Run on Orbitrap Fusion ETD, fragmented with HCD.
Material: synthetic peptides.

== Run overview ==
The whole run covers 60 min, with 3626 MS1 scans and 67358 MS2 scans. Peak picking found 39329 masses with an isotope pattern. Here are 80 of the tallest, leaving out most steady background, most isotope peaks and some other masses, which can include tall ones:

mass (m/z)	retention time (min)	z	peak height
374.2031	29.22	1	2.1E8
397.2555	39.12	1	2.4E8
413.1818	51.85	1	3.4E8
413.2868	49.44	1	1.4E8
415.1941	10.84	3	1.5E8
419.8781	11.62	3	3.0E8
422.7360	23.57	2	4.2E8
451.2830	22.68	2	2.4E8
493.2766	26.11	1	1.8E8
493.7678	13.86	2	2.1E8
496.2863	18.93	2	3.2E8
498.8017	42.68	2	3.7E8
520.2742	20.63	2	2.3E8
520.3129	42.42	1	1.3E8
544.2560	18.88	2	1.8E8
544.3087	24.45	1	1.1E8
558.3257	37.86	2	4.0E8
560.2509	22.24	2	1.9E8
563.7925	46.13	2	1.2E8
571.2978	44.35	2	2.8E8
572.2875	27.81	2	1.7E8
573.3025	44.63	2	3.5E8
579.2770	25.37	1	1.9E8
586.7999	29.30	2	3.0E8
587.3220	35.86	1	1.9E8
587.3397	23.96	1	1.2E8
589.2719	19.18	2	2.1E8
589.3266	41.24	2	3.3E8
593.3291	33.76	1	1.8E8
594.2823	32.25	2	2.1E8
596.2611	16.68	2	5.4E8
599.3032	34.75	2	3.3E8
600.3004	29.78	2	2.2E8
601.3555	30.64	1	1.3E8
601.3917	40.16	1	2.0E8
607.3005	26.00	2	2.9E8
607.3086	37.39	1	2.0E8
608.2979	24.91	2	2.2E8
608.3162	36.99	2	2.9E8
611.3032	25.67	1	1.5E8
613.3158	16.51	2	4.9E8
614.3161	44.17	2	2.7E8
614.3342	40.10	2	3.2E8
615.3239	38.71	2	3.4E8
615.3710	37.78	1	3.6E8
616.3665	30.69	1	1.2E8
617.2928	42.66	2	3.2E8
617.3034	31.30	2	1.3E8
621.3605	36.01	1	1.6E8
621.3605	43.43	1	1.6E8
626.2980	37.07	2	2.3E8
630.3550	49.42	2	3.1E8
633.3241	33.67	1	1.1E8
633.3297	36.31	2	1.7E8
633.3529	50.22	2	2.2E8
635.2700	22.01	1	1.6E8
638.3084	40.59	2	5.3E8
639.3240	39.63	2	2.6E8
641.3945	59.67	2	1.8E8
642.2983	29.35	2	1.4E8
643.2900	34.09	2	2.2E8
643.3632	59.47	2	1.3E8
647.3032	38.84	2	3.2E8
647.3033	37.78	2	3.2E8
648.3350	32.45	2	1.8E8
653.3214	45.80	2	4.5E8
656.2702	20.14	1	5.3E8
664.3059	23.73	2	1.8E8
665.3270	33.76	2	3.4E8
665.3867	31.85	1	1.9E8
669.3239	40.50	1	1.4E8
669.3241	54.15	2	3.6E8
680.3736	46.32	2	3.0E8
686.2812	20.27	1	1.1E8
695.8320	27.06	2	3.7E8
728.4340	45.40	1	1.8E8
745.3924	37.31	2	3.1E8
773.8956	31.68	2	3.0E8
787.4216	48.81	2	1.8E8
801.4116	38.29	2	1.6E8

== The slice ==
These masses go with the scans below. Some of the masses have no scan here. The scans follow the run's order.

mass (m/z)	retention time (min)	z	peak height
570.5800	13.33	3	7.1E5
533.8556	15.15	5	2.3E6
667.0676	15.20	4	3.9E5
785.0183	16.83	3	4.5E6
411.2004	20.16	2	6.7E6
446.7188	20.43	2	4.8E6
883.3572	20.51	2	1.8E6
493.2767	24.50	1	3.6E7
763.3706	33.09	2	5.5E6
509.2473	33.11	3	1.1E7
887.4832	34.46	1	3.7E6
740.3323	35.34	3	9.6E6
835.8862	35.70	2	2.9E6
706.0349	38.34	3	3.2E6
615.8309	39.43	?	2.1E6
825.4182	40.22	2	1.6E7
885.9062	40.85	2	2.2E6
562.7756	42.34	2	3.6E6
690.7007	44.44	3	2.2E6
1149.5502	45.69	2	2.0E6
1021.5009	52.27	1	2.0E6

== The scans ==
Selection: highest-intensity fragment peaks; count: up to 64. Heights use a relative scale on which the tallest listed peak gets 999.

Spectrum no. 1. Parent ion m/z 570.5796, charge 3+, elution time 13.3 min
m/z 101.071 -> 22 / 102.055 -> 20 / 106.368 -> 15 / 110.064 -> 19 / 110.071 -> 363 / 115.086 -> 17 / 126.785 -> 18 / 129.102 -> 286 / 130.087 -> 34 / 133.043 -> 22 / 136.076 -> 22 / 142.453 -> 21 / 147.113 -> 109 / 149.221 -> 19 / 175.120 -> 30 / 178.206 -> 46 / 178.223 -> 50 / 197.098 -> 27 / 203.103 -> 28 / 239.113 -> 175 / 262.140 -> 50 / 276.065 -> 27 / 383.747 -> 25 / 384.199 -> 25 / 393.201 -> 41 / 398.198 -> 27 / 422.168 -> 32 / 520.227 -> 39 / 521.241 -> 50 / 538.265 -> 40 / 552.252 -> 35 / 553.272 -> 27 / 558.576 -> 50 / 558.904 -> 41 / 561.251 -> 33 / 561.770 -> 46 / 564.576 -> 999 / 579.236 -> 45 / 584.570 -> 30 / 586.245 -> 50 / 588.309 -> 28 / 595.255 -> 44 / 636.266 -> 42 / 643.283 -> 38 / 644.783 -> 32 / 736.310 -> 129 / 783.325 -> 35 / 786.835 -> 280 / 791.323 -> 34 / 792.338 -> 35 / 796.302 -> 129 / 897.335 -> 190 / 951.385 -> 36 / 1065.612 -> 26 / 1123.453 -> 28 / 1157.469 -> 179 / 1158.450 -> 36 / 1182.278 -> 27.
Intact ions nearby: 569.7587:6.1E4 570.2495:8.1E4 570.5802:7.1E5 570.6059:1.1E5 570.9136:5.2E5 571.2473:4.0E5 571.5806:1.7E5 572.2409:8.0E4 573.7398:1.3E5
Candidate: HTGEKPYTC[Carbamidomethyl]DVC[Carbamidomethyl]DK
Conf.: 0.99
Other possibilities: -
Peak identities:
564.58  p-H2O 3+
110.07  Imm-H
129.10  y1-H2O
786.84  y13 2+
897.34  y7
1157.47  y9
239.11  b2
736.31  y12 2+
796.30  y6
147.11  y1
586.25  b10-H2O 2+
521.24  y4
262.14  y2
579.24  y9 2+
595.26  b10 2+
636.27  y5
643.28  y10 2+
130.09  y1-NH3
422.17  y3
644.78  b11 2+
276.07  internal C[Carbamidomethyl]D
553.27  b5
398.20  b7-H2O 2+
133.04  Imm-C(cam)
136.08  Imm-Y
102.06  Imm-E

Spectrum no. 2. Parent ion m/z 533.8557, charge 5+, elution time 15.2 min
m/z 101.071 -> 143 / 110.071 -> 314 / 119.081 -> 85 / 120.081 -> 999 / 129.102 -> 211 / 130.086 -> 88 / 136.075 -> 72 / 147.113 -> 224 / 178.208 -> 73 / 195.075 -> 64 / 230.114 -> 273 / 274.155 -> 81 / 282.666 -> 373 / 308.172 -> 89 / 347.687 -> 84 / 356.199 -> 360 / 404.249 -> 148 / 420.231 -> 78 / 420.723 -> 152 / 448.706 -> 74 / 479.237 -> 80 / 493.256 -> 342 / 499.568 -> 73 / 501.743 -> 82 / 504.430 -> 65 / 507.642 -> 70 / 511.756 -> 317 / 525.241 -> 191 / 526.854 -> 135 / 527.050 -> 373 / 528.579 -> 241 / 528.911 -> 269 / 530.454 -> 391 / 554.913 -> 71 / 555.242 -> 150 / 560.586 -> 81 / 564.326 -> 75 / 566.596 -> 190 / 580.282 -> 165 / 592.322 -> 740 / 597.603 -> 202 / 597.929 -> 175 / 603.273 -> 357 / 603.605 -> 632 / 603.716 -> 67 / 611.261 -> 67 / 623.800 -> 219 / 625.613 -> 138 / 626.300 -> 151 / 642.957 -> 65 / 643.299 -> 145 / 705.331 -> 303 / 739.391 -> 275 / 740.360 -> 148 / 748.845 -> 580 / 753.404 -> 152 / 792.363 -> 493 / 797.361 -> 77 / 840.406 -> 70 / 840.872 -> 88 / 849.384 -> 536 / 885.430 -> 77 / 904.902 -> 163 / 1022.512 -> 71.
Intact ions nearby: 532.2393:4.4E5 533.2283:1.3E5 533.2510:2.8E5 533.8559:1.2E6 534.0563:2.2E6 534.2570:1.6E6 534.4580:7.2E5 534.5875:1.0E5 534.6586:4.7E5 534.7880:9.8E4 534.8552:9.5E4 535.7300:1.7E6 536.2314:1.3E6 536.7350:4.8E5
Candidate: IGHGQVFTQNSSYSHHENTHTGVK
Conf.: 0.99
Other possibilities: -
Peak identities:
120.08  Imm-F
592.32  b6
748.85  y13 2+
849.38  y15 2+
792.36  y14 2+
530.45  p-NH3 5+
493.26  b5
511.76  y9 2+
110.07  Imm-H
705.33  y12 2+
739.39  b7
230.11  internal TQ
528.91  y14 3+ 13C
528.58  y14 3+
147.11  y1
623.80  y11 2+
129.10  y1-H2O
566.60  y15 3+
580.28  y10 2+
904.90  y16-NH3 2+
420.72  b8 2+
404.25  y4
643.30  y17 3+ 13C
101.07  Imm-Q
308.17  b3
130.09  y1-NH3
840.87  y15-NH3 2+
885.43  y8
564.33  a6
499.57  y13 3+
136.08  Imm-Y
1022.51  y9
642.96  y17 3+

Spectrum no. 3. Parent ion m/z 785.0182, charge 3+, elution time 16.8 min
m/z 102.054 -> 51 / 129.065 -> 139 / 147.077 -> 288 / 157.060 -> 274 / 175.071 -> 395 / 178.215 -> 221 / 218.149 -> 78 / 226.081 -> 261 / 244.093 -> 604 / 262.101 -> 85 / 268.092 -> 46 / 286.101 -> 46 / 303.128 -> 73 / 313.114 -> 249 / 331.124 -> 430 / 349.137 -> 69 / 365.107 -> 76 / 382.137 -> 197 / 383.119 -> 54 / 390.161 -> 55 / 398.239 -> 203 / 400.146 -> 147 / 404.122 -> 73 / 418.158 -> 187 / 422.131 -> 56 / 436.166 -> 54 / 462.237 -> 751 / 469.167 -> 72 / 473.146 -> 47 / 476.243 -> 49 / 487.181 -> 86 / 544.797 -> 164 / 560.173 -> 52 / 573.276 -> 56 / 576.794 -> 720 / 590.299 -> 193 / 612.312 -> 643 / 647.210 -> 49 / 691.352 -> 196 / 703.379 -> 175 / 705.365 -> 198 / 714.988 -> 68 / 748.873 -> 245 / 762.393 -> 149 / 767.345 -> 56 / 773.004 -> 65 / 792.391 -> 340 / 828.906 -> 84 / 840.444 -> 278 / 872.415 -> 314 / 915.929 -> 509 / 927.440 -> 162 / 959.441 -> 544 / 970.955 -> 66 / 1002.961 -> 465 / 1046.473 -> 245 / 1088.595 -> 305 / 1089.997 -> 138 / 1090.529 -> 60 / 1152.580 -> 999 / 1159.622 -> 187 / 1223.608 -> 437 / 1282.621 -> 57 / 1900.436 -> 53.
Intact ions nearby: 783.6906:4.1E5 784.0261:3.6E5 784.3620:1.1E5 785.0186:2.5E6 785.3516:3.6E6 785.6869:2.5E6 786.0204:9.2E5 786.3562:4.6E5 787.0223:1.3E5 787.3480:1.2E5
Candidate: SSSSSSSC[Carbamidomethyl]SSSVAPSQHLQPM[Oxidation]AK
Conf.: 0.99
Other possibilities: -
Peak identities:
1152.58  y10
462.24  y4
576.79  y10 2+
612.31  y11 2+
244.09  b3-H2O
959.44  y18 2+
915.93  y17 2+
1002.96  y19 2+
1223.61  y11
331.12  b4-H2O
175.07  b2
792.39  y15 2+
872.42  y16 2+
1088.60  y10-CH4SO
147.08  a2
840.44  y7
157.06  b2-H2O
1046.47  y20 2+
748.87  y14 2+
398.24  y4-CH4SO
705.37  y13 2+
691.35  internal PSQHLQ
590.30  y5
418.16  b5-H2O
1159.62  y11-CH4SO
703.38  y6
544.80  y10-CH4SO 2+
927.44  y18-CH4SO 2+
1090.00  y21 2+
262.10  b3
218.15  y2
349.14  b4
970.96  y19-CH4SO 2+
573.28  y5-NH3
422.13  internal SSSC[Carbamidomethyl]
436.17  b5
476.24  y8-NH3 2+

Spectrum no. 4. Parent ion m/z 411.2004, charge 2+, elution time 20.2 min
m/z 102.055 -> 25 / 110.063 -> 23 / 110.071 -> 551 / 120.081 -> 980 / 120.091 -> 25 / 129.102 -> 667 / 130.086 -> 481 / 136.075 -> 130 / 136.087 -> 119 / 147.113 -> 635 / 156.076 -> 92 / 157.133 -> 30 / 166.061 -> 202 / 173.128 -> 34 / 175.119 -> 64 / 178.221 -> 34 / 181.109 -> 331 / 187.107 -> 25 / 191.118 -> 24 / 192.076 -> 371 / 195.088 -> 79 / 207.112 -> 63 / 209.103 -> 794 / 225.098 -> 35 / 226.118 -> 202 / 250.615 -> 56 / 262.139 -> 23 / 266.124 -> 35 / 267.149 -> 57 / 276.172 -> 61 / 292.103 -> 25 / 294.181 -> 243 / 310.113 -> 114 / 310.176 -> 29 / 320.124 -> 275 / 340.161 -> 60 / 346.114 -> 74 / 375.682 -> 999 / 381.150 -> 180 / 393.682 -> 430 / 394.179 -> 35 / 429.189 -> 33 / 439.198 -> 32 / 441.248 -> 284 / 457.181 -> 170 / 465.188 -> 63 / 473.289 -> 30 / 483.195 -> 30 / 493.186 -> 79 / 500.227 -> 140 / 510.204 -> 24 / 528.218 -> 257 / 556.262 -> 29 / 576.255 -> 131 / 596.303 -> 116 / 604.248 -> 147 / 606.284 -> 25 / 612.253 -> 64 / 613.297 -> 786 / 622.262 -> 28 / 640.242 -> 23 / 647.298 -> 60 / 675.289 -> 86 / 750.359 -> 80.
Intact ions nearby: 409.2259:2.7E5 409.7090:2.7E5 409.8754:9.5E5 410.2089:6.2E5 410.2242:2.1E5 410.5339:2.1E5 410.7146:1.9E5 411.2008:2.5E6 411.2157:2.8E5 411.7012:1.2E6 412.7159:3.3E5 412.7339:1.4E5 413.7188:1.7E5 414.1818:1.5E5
Candidate: AHGDFFK
Conf.: 0.99
Other possibilities: -
Peak identities:
375.68  y6 2+
120.08  Imm-F
209.10  b2
613.30  y5
129.10  y1-H2O
147.11  y1
110.07  Imm-H
130.09  y1-NH3
181.11  a2
441.25  y3
320.12  internal GDF
528.22  b5
294.18  y2
381.15  b4
457.18  internal HGDF
500.23  a5
310.11  internal HGD
675.29  b6
750.36  y6
195.09  internal HG
276.17  y2-H2O
647.30  a6
266.12  b3
510.20  b5-H2O

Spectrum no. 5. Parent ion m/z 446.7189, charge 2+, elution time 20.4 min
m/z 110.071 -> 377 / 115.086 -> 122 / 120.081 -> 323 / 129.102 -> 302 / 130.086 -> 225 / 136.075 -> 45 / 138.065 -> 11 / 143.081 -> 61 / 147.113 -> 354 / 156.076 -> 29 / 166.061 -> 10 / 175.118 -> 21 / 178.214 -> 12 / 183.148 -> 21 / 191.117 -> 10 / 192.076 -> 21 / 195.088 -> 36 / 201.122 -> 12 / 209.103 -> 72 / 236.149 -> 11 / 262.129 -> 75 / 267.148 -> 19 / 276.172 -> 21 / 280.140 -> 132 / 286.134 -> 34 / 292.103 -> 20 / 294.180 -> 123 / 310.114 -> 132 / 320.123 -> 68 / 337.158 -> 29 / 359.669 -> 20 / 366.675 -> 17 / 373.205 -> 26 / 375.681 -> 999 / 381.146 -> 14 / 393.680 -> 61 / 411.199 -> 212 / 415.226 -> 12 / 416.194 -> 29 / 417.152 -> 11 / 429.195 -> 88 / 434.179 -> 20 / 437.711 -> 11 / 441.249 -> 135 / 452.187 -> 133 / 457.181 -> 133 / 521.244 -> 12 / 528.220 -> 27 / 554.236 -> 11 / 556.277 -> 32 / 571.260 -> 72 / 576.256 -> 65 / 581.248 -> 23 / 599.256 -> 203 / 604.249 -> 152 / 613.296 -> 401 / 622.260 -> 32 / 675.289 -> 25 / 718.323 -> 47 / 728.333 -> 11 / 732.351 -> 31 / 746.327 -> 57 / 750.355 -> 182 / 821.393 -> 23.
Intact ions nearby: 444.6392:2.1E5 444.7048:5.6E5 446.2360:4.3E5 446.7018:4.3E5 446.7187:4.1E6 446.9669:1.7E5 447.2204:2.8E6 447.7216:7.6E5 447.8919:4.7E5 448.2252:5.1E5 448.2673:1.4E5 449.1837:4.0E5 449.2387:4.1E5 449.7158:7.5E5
Against scan 4, this peptide measures about 71.04 Da heavier. The peaks in common include scan 4's y1, y2, y3, y5, y6 and y6 2+. Shifted by that mass: that scan's b2 to 280.14 (b3 here), b3 to 337.16 (b4 here), b4 to 452.19 (b5 here), b5 to 599.26 (b6 here), b6 to 746.33 (b7 here).
Candidate: AAHGDFFK
Conf.: 0.99
Other possibilities: -
Peak identities:
375.68  y6 2+
613.30  y5
110.07  Imm-H
147.11  y1
120.08  Imm-F
129.10  y1-H2O
130.09  y1-NH3
411.20  y7 2+
599.26  b6
750.36  y6
441.25  y3
452.19  b5
457.18  internal HGDF
280.14  b3
310.11  internal HGD
294.18  y2
115.09  a2
262.13  b3-H2O
571.26  a6
209.10  internal AH
320.12  internal GDF
143.08  b2
746.33  b7
718.32  a7
195.09  internal HG
556.28  y4
732.35  y6-H2O
337.16  b4
581.25  b6-H2O
821.39  y7
276.17  y2-H2O
434.18  b5-H2O
366.68  y6-H2O 2+
381.15  internal AHGD
437.71  p-H2O 2+

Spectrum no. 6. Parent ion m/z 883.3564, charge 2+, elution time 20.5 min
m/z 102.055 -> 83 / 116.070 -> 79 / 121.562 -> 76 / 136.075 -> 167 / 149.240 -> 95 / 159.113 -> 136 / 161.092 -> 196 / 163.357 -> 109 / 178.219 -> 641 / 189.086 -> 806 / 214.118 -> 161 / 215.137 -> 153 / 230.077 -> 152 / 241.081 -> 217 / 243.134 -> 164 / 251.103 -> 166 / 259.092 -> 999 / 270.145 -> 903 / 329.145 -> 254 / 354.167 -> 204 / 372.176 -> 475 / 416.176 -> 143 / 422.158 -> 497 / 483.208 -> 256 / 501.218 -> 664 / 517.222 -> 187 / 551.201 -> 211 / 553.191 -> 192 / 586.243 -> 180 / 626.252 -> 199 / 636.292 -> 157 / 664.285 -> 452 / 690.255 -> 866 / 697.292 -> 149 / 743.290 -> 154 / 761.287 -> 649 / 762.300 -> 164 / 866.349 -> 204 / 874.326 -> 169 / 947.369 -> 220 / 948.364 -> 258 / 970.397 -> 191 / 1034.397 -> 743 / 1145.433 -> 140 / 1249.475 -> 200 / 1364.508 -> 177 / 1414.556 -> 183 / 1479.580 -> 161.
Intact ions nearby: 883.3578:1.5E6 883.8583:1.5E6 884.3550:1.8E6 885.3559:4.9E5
Candidate: TSVNDSQSWAHNM[Oxidation]GSE
Conf.: 0.99
Other possibilities: -
Peak identities:
270.15  b3-H2O
690.26  y6
189.09  b2
1034.40  y9
761.29  y7
664.29  b12 2+
948.36  y8 13C
329.15  internal VND
947.37  y8
1249.48  y11
626.25  y6-CH4SO
161.09  a2
553.19  y5
970.40  y9-CH4SO
517.22  b5
1414.56  y13-CH4SO
586.24  b6-H2O
1364.51  y12
762.30  y7 13C
214.12  internal VN
230.08  internal ND
697.29  y7-CH4SO
416.18  internal SVND
1145.43  y10-NH3
102.06  Imm-E

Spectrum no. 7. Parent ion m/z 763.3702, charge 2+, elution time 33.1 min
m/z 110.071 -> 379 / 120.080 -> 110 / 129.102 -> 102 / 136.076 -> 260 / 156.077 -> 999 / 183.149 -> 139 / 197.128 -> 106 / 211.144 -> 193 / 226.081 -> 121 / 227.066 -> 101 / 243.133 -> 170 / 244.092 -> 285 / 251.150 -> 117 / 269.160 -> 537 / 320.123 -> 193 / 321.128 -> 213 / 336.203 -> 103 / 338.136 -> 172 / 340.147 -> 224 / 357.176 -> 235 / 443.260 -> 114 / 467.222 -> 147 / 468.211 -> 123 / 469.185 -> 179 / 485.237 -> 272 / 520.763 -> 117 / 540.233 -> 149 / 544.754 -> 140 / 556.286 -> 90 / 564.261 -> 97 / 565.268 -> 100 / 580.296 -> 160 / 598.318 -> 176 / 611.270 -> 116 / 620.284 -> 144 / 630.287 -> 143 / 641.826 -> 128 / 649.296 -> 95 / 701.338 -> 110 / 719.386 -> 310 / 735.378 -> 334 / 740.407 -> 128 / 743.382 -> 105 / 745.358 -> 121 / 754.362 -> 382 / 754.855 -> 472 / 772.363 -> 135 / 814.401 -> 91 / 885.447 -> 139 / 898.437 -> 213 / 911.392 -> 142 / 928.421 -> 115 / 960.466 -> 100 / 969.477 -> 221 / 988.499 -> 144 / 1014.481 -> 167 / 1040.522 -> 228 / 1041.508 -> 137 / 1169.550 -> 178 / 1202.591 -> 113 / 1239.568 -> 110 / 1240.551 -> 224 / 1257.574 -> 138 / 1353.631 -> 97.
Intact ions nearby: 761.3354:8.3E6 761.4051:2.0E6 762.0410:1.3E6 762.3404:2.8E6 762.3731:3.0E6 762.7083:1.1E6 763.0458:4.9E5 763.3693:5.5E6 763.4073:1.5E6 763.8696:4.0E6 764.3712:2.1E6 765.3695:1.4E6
Candidate: QDLEAAYHITDIH
Conf.: 0.99
Other possibilities: -
Peak identities:
156.08  y1
269.16  y2
754.86  p-NH3 2+
754.36  p-H2O 2+
110.07  Imm-H
735.38  y6
244.09  b2
485.24  y4
136.08  Imm-Y
357.18  b3
1040.52  y9
340.15  b3-NH3
1240.55  b11-NH3
969.48  y8
898.44  y7
469.19  b4-NH3
1169.55  y10
598.32  y5
243.13  internal LE
540.23  b5-NH3
467.22  y4-H2O
620.28  b11-H2O 2+
911.39  b8-NH3
1257.57  b11
1041.51  b9
641.83  y11 2+
468.21  b4-H2O
226.08  b2-H2O
251.15  y2-H2O
520.76  y9 2+
611.27  b6-NH3
928.42  b8
1239.57  b11-H2O
227.07  b2-NH3
1353.63  b12-NH3

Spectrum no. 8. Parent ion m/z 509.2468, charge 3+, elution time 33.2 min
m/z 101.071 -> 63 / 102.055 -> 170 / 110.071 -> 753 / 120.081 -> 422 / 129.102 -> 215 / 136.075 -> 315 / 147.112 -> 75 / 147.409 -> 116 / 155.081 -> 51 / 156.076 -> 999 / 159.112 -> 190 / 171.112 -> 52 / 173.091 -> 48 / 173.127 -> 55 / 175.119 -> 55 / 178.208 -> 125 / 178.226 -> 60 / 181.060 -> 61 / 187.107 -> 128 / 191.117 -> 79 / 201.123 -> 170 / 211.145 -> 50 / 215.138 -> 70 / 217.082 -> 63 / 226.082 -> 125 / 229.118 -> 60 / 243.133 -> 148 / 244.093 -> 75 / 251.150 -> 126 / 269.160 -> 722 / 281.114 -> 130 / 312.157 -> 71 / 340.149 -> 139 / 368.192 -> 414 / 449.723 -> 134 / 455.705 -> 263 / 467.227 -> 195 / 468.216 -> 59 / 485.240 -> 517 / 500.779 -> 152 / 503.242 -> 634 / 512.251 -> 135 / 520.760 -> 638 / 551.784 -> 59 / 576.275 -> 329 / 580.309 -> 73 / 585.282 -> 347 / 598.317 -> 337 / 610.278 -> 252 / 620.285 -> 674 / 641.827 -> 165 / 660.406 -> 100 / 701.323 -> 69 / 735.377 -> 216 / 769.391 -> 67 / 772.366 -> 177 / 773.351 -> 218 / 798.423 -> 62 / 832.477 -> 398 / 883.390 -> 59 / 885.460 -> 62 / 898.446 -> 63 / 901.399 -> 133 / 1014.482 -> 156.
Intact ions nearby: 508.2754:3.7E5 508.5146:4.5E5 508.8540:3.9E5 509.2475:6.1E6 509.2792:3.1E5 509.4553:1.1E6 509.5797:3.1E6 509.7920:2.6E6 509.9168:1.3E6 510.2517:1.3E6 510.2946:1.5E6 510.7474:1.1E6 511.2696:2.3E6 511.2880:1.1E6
Same neutral mass as scan 7, in a different charge state and at about the same time. Shared peaks include scan 7's y1, y2, y4, y5, y6, y7, y9 2+ and y11 2+.
Candidate: QDLEAAYHITDIH
Conf.: 0.99
Other possibilities: -
Peak identities:
156.08  y1
110.07  Imm-H
269.16  y2
620.29  b11-H2O 2+
520.76  y9 2+
503.24  p-H2O 3+
485.24  y4
368.19  y6 2+
585.28  y10 2+
598.32  y5
576.28  y10-H2O 2+
136.08  Imm-Y
455.71  b8-H2O 2+
610.28  b6-H2O
773.35  b7-H2O
735.38  y6
467.23  y4-H2O
102.06  Imm-E
201.12  internal DL-CO
641.83  y11 2+
243.13  internal LE
340.15  b3-NH3
512.25  b9-H2O 2+
449.72  y7 2+
251.15  y2-H2O
226.08  b2-H2O
244.09  b2
580.31  y5-H2O
215.14  internal IT
898.45  y7
217.08  internal TD
101.07  a1
229.12  internal DL

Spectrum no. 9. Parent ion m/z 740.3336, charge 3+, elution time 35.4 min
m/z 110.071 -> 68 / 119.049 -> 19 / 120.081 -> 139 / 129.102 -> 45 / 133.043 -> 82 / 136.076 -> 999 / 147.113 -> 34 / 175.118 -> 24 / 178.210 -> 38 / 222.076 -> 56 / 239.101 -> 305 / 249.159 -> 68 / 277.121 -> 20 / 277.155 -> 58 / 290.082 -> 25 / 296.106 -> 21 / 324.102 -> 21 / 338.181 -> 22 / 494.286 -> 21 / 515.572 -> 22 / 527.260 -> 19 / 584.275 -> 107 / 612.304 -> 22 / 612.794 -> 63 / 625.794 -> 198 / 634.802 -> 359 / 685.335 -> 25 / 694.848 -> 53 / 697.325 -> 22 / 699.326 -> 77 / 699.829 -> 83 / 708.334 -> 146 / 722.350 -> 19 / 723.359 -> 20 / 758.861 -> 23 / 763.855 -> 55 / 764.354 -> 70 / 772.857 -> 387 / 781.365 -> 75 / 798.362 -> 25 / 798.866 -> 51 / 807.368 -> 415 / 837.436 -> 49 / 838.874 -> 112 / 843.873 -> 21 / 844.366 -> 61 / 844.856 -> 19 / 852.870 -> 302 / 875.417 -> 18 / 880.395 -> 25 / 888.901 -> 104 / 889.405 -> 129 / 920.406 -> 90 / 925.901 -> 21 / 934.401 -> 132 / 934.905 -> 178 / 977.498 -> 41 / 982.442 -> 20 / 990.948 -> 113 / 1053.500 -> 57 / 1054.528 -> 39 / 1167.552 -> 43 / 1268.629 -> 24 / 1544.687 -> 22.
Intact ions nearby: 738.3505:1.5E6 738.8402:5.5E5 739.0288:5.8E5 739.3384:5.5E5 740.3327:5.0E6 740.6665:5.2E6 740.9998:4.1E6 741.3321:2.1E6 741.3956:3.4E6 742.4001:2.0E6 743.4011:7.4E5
Candidate: THVRTQNSENTFEC[Carbamidomethyl]YLYG
Conf.: 0.98
Other possibilities: -
Peak identities:
136.08  Imm-Y
772.86  b13 2+
634.80  b11 2+
239.10  y2
852.87  b14 2+
625.79  b11-H2O 2+
934.91  b15 2+ 13C
708.33  b12 2+
120.08  Imm-F
934.40  b15 2+
990.95  b16 2+
584.28  b10 2+
699.83  b12-NH3 2+
133.04  Imm-C(cam)
699.33  b12-H2O 2+
764.35  b13-NH3 2+
110.07  Imm-H
249.16  internal YL-CO
844.37  b14-NH3 2+
277.16  internal YL
1053.50  b9
763.86  b13-H2O 2+
837.44  b7
1167.55  b10
290.08  internal EC[Carbamidomethyl]
1544.69  b13
338.18  b3
494.29  b4
296.11  internal C[Carbamidomethyl]Y-CO
843.87  b14-H2O 2+
925.90  b15-NH3 2+
324.10  internal C[Carbamidomethyl]Y
277.12  internal FE
982.44  b16-NH3 2+
844.86  b14-NH3 2+ 13C
527.26  b9 2+

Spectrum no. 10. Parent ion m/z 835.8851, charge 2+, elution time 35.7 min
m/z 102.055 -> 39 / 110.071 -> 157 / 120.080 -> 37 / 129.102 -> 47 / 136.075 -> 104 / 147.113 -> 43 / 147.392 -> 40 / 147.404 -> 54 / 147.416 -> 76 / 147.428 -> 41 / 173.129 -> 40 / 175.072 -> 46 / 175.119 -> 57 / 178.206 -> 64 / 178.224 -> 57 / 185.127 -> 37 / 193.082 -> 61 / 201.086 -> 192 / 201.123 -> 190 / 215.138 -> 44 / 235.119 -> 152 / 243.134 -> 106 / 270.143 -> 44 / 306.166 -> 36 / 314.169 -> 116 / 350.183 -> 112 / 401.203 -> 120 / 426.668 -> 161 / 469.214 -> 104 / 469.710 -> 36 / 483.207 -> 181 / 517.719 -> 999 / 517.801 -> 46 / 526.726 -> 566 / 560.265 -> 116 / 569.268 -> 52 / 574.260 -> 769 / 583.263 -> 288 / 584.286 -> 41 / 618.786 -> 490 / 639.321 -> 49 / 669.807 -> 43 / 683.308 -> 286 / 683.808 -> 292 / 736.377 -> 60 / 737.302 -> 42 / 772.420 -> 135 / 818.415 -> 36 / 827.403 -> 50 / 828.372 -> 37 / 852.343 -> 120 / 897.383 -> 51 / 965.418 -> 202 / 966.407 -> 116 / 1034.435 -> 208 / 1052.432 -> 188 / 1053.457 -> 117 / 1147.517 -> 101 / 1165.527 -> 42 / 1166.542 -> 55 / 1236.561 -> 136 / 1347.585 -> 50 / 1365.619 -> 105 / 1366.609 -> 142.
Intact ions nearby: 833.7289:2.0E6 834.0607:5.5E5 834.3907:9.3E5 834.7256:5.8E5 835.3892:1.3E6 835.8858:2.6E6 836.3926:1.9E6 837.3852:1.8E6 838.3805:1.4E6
Candidate: HPSHDYDISLAELSS
Conf.: 0.99
Other possibilities: -
Peak identities:
517.72  b9-H2O 2+
526.73  b9 2+
618.79  b11 2+
683.81  b12 2+ 13C
583.26  b10 2+
683.31  b12 2+
1034.44  b9-H2O
965.42  b8
201.09  internal AE
201.12  internal IS
1052.43  b9
483.21  b8 2+
426.67  b7 2+
110.07  Imm-H
235.12  b2
1366.61  b12 13C
1236.56  b11
852.34  b7
401.20  internal SLAE
966.41  b8 13C
314.17  internal LAE
243.13  internal EL
1365.62  b12
136.08  Imm-Y
1147.52  b10-H2O
193.08  y2
1166.54  b10 13C
1347.59  b12-H2O
175.07  y2-H2O
215.14  internal EL-CO
737.30  b6
1165.53  b10
173.13  internal IS-CO
102.06  Imm-E
185.13  internal LA
306.17  y3

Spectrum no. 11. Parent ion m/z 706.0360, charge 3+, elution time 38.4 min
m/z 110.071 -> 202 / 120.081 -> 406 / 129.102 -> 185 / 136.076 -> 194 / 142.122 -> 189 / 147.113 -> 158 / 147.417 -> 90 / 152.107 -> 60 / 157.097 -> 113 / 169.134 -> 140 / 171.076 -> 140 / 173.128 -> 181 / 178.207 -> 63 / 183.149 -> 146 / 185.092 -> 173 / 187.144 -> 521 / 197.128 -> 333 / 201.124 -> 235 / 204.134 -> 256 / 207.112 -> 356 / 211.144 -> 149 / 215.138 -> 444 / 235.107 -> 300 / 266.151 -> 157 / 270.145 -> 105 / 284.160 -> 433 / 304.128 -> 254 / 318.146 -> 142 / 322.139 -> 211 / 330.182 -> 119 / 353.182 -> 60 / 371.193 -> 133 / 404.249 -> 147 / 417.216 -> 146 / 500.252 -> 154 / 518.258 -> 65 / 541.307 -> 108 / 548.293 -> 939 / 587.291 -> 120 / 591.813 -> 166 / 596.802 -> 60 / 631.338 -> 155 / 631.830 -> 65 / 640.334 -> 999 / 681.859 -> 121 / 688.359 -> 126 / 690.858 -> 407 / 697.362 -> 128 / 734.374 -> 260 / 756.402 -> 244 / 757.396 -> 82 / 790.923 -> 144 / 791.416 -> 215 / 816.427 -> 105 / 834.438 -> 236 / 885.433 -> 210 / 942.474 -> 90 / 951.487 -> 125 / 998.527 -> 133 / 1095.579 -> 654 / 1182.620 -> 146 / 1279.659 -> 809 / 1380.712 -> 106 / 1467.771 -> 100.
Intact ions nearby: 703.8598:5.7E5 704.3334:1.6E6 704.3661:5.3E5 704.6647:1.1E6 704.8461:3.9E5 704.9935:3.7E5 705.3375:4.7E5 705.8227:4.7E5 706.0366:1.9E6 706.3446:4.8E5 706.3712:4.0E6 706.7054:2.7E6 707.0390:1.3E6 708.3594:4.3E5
Candidate: LTSFSLSTPSPLETNHSLGK
Conf.: 0.99
Other possibilities: -
Peak identities:
640.33  y12 2+
548.29  y10 2+
1279.66  y12
1095.58  y10
187.14  a2
215.14  b2
284.16  b3-H2O
690.86  y13 2+
120.08  Imm-F
207.11  internal SF-CO
197.13  b2-H2O
235.11  internal SF
734.37  y14 2+
204.13  y2
304.13  internal SFS-H2O
756.40  y7
834.44  y16 2+
201.12  internal SL
791.42  y15 2+ 13C
322.14  internal SFS
885.43  y8
110.07  Imm-H
129.10  y1-H2O
173.13  internal SL-CO
185.09  internal PS
591.81  y11 2+
147.11  y1
631.34  b6-H2O
211.14  internal PL
404.25  y4
183.15  internal PL-CO
1182.62  y11
790.92  y15 2+
998.53  y9
951.49  y18 2+
681.86  y13-H2O 2+
157.10  internal PS-CO
541.31  y5
1380.71  y13
942.47  y18-H2O 2+
757.40  y7 13C
631.83  y12-NH3 2+
518.26  b5-H2O

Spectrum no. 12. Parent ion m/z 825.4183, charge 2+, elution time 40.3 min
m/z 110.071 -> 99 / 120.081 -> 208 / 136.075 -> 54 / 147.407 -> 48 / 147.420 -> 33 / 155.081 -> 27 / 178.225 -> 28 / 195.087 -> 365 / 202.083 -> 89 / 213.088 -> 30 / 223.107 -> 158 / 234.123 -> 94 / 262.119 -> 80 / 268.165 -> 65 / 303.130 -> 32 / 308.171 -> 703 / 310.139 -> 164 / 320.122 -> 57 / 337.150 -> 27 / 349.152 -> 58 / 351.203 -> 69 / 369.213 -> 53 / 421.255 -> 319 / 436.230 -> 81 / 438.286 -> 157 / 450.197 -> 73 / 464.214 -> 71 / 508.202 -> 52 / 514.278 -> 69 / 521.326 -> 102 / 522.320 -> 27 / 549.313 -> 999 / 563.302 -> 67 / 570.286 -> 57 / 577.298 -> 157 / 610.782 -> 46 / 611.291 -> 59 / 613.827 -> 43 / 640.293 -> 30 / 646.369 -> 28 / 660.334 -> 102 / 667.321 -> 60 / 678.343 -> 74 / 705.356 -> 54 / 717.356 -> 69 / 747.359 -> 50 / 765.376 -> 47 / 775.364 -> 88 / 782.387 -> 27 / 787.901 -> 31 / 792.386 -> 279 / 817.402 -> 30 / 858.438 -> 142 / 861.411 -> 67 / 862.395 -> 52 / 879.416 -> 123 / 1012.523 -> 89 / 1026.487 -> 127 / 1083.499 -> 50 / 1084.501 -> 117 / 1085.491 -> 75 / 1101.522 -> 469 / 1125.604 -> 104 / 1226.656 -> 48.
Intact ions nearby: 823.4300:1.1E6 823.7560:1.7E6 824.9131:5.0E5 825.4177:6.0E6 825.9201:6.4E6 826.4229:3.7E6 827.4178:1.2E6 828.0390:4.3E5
Candidate: GHLLQPPDPGLTSNFG
Conf.: 0.99
Other possibilities: -
Peak identities:
549.31  b5
308.17  b3
1101.52  y11
195.09  b2
421.26  b4
792.39  y8
120.08  Imm-F
310.14  internal PPD
223.11  y2
577.30  internal PPDPGL
858.44  b8
1084.50  y11-NH3
1125.60  b11
110.07  Imm-H
234.12  internal NF-CO
202.08  internal SN
1012.52  b10
775.36  y8-NH3
262.12  internal NF
1085.49  y11-NH3 13C
450.20  internal TSNF
464.21  internal PPDPG
563.30  b11 2+
268.17  internal PGL
349.15  internal SNF
570.29  internal PGLTSN
320.12  y3-NH3
705.36  b14-H2O 2+
369.21  internal PGLT
508.20  y5-NH3
1083.50  y11-H2O
1226.66  b12
613.83  b12 2+
303.13  internal TSN
787.90  b15 2+
213.09  internal PD
646.37  b6
155.08  internal PG
337.15  y3

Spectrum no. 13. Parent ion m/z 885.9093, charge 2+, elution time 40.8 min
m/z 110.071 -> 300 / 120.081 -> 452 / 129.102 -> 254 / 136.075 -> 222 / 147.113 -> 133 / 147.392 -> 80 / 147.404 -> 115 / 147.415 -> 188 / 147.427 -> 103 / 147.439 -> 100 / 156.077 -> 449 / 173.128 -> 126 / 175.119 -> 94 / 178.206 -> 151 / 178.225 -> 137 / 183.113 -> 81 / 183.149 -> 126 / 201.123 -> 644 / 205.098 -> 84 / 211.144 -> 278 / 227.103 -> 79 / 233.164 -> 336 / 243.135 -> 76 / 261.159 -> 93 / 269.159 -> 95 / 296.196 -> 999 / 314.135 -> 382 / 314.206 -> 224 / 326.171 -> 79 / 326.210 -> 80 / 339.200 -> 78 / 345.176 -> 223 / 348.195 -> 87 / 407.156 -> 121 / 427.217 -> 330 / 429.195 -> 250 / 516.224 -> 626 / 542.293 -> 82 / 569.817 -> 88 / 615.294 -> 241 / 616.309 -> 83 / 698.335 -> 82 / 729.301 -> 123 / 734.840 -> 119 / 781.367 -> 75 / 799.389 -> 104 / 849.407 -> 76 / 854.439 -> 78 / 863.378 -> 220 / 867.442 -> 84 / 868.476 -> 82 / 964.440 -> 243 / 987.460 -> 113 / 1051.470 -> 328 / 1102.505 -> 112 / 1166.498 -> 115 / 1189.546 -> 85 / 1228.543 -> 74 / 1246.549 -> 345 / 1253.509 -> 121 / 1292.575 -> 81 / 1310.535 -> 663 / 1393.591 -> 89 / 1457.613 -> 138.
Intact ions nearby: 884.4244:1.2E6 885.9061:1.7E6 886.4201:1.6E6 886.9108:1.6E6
Candidate: ISLFGSDSTTM[Oxidation]VSC[Carbamidomethyl]LH
Conf.: 0.99
Other possibilities: -
Peak identities:
296.20  b3-H2O
1310.54  y12
201.12  b2
516.22  y4
120.08  Imm-F
156.08  y1
1246.55  y12-CH4SO
233.16  internal LF-CO
1051.47  y9
110.07  Imm-H
429.20  y3
964.44  y8
615.29  y5
314.21  b3
863.38  y7
1457.61  y13
173.13  a2
729.30  y13 2+
1253.51  y11
407.16  internal FGSD
1166.50  y10
987.46  y9-CH4SO
799.39  y7-CH4SO
269.16  y2
261.16  internal LF
1393.59  y13-CH4SO
348.20  internal SLF
205.10  internal FG
616.31  y5 13C
698.34  y6-CH4SO
183.11  b2-H2O

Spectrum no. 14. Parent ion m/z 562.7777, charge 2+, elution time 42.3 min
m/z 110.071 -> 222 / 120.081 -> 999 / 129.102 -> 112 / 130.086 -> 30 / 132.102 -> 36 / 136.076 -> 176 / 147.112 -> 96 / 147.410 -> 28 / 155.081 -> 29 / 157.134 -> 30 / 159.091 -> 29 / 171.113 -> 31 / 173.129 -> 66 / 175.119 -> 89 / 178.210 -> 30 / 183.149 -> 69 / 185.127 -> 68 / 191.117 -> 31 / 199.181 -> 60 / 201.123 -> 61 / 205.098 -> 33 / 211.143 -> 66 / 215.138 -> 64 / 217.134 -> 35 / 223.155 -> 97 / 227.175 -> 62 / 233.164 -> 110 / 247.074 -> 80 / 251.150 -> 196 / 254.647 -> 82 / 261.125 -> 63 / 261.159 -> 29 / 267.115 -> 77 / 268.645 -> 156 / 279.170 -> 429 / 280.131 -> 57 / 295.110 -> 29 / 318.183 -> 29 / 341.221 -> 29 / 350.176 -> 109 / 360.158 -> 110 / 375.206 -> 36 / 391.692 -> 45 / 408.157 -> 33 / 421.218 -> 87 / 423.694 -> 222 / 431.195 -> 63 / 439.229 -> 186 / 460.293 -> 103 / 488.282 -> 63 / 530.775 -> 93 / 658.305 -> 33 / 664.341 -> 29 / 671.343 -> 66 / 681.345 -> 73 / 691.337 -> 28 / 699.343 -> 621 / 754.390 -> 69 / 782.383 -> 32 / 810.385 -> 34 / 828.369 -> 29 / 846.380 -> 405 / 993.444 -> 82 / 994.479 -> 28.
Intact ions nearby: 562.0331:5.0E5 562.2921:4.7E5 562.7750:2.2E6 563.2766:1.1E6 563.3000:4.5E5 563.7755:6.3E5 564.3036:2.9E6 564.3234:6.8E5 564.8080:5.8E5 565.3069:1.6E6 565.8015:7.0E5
Candidate: HISTPYM[Oxidation]FL
Conf.: 0.99
Other possibilities: -
Peak identities:
120.08  Imm-F
699.34  b6
279.17  y2
846.38  b7
423.69  b7 2+
110.07  Imm-H
251.15  b2
439.23  b4
136.08  Imm-Y
268.65  b5 2+
350.18  b6 2+
223.16  a2
530.78  p-CH4SO 2+
421.22  b4-H2O
993.44  b8
267.12  internal M[Oxidation]F-CO
173.13  internal IS-CO
671.34  a6
261.13  internal PY
201.12  internal IS
132.10  y1
408.16  internal PYM[Oxidation]
782.38  b7-CH4SO
295.11  internal M[Oxidation]F
261.16  y2-H2O
828.37  b7-H2O

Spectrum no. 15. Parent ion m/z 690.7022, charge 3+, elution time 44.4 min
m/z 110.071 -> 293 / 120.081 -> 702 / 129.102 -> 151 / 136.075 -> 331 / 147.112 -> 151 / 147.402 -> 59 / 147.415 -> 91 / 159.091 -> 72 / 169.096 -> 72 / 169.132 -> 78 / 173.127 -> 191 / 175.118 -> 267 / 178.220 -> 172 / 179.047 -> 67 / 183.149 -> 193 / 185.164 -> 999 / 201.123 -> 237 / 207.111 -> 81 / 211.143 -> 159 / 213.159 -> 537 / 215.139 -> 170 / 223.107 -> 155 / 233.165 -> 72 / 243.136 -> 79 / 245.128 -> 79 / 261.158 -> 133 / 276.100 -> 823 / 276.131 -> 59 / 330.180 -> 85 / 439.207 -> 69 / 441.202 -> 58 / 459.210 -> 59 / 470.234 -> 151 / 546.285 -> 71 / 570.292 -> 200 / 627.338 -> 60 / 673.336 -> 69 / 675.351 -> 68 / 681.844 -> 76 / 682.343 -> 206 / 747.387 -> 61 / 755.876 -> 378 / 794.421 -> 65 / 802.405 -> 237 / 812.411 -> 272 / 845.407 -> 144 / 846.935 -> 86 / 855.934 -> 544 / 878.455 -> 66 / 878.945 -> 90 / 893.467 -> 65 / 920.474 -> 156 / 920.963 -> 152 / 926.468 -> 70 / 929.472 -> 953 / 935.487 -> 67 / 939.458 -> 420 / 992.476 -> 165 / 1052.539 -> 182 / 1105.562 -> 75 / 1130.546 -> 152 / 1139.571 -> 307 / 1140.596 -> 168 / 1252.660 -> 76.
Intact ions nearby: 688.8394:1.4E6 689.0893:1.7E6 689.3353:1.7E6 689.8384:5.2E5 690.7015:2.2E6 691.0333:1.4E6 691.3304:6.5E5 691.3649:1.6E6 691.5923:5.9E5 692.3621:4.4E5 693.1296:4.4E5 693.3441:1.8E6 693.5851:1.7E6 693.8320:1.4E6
Candidate: VIFSLEELSLHQQEIER
Conf.: 0.99
Other possibilities: -
Peak identities:
185.16  a2
929.47  y15 2+
120.08  Imm-F
855.93  y14 2+
213.16  b2
939.46  y7
755.88  y12 2+
1139.57  y9
110.07  Imm-H
812.41  y13 2+
175.12  y1
201.12  internal SL
802.41  y6
682.34  y11-H2O 2+
570.29  y9 2+
173.13  internal SL-CO
1052.54  y8
215.14  internal LE-CO
920.96  y15-NH3 2+
470.23  y7 2+
261.16  internal IF
846.94  y14-H2O 2+
243.14  internal LE
1252.66  y10
233.17  internal IF-CO
546.29  y4
459.21  internal SLEE

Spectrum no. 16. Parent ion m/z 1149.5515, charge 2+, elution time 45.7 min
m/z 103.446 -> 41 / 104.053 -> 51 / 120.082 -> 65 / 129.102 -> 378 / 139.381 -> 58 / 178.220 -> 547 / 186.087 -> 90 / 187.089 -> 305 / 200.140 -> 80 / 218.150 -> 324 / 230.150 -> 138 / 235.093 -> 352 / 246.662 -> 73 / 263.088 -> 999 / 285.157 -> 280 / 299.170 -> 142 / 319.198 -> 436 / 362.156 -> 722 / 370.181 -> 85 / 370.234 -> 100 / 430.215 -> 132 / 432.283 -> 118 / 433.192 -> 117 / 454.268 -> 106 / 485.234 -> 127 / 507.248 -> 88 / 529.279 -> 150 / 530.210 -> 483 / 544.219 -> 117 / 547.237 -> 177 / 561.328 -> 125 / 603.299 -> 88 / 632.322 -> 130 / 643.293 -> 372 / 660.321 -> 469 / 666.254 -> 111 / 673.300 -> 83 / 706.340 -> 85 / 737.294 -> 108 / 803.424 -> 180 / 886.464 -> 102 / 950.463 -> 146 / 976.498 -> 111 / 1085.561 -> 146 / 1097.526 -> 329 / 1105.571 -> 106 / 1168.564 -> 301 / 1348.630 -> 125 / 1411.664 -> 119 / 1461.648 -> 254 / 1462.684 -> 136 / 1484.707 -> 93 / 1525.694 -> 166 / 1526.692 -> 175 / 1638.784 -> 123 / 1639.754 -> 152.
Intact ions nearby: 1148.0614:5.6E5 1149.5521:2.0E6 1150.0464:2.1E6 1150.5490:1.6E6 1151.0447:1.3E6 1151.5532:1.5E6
Candidate: MMVANILNNEAFM[Oxidation]NQEITKA
Conf.: 0.99
Other possibilities: -
Peak identities:
263.09  b2
362.16  b3
530.21  b5-NH3
660.32  b6
319.20  y3
643.29  b6-NH3
235.09  a2
1097.53  y9
218.15  y2
1168.56  y10
285.16  internal VAN
803.42  y7
547.24  b5
1526.69  y13 13C
1525.69  y13
950.46  y8
299.17  internal ANI
230.15  internal TK
632.32  a6
485.23  internal NQEI
1348.63  b12
561.33  y5
1638.78  y14
1411.66  y12
432.28  y4
433.19  b4
886.46  y8-CH4SO
186.09  internal AN
706.34  y12 2+
200.14  y2-H2O
120.08  Imm-F
104.05  Imm-M

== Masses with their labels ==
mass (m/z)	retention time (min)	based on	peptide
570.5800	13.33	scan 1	HTGEKPYTC[Carbamidomethyl]DVC[Carbamidomethyl]DK
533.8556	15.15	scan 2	IGHGQVFTQNSSYSHHENTHTGVK
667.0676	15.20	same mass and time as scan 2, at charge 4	IGHGQVFTQNSSYSHHENTHTGVK
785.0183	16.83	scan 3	SSSSSSSC[Carbamidomethyl]SSSVAPSQHLQPM[Oxidation]AK
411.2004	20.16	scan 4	AHGDFFK
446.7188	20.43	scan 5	AAHGDFFK
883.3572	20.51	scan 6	TSVNDSQSWAHNM[Oxidation]GSE
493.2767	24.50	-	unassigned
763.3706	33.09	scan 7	QDLEAAYHITDIH
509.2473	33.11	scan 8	QDLEAAYHITDIH
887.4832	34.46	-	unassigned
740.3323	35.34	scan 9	THVRTQNSENTFEC[Carbamidomethyl]YLYG
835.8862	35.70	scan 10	HPSHDYDISLAELSS
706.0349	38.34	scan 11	LTSFSLSTPSPLETNHSLGK
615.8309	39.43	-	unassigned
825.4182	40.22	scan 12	GHLLQPPDPGLTSNFG
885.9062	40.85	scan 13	ISLFGSDSTTM[Oxidation]VSC[Carbamidomethyl]LH
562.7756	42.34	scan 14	HISTPYM[Oxidation]FL
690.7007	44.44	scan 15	VIFSLEELSLHQQEIER
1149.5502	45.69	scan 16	MMVANILNNEAFM[Oxidation]NQEITKA
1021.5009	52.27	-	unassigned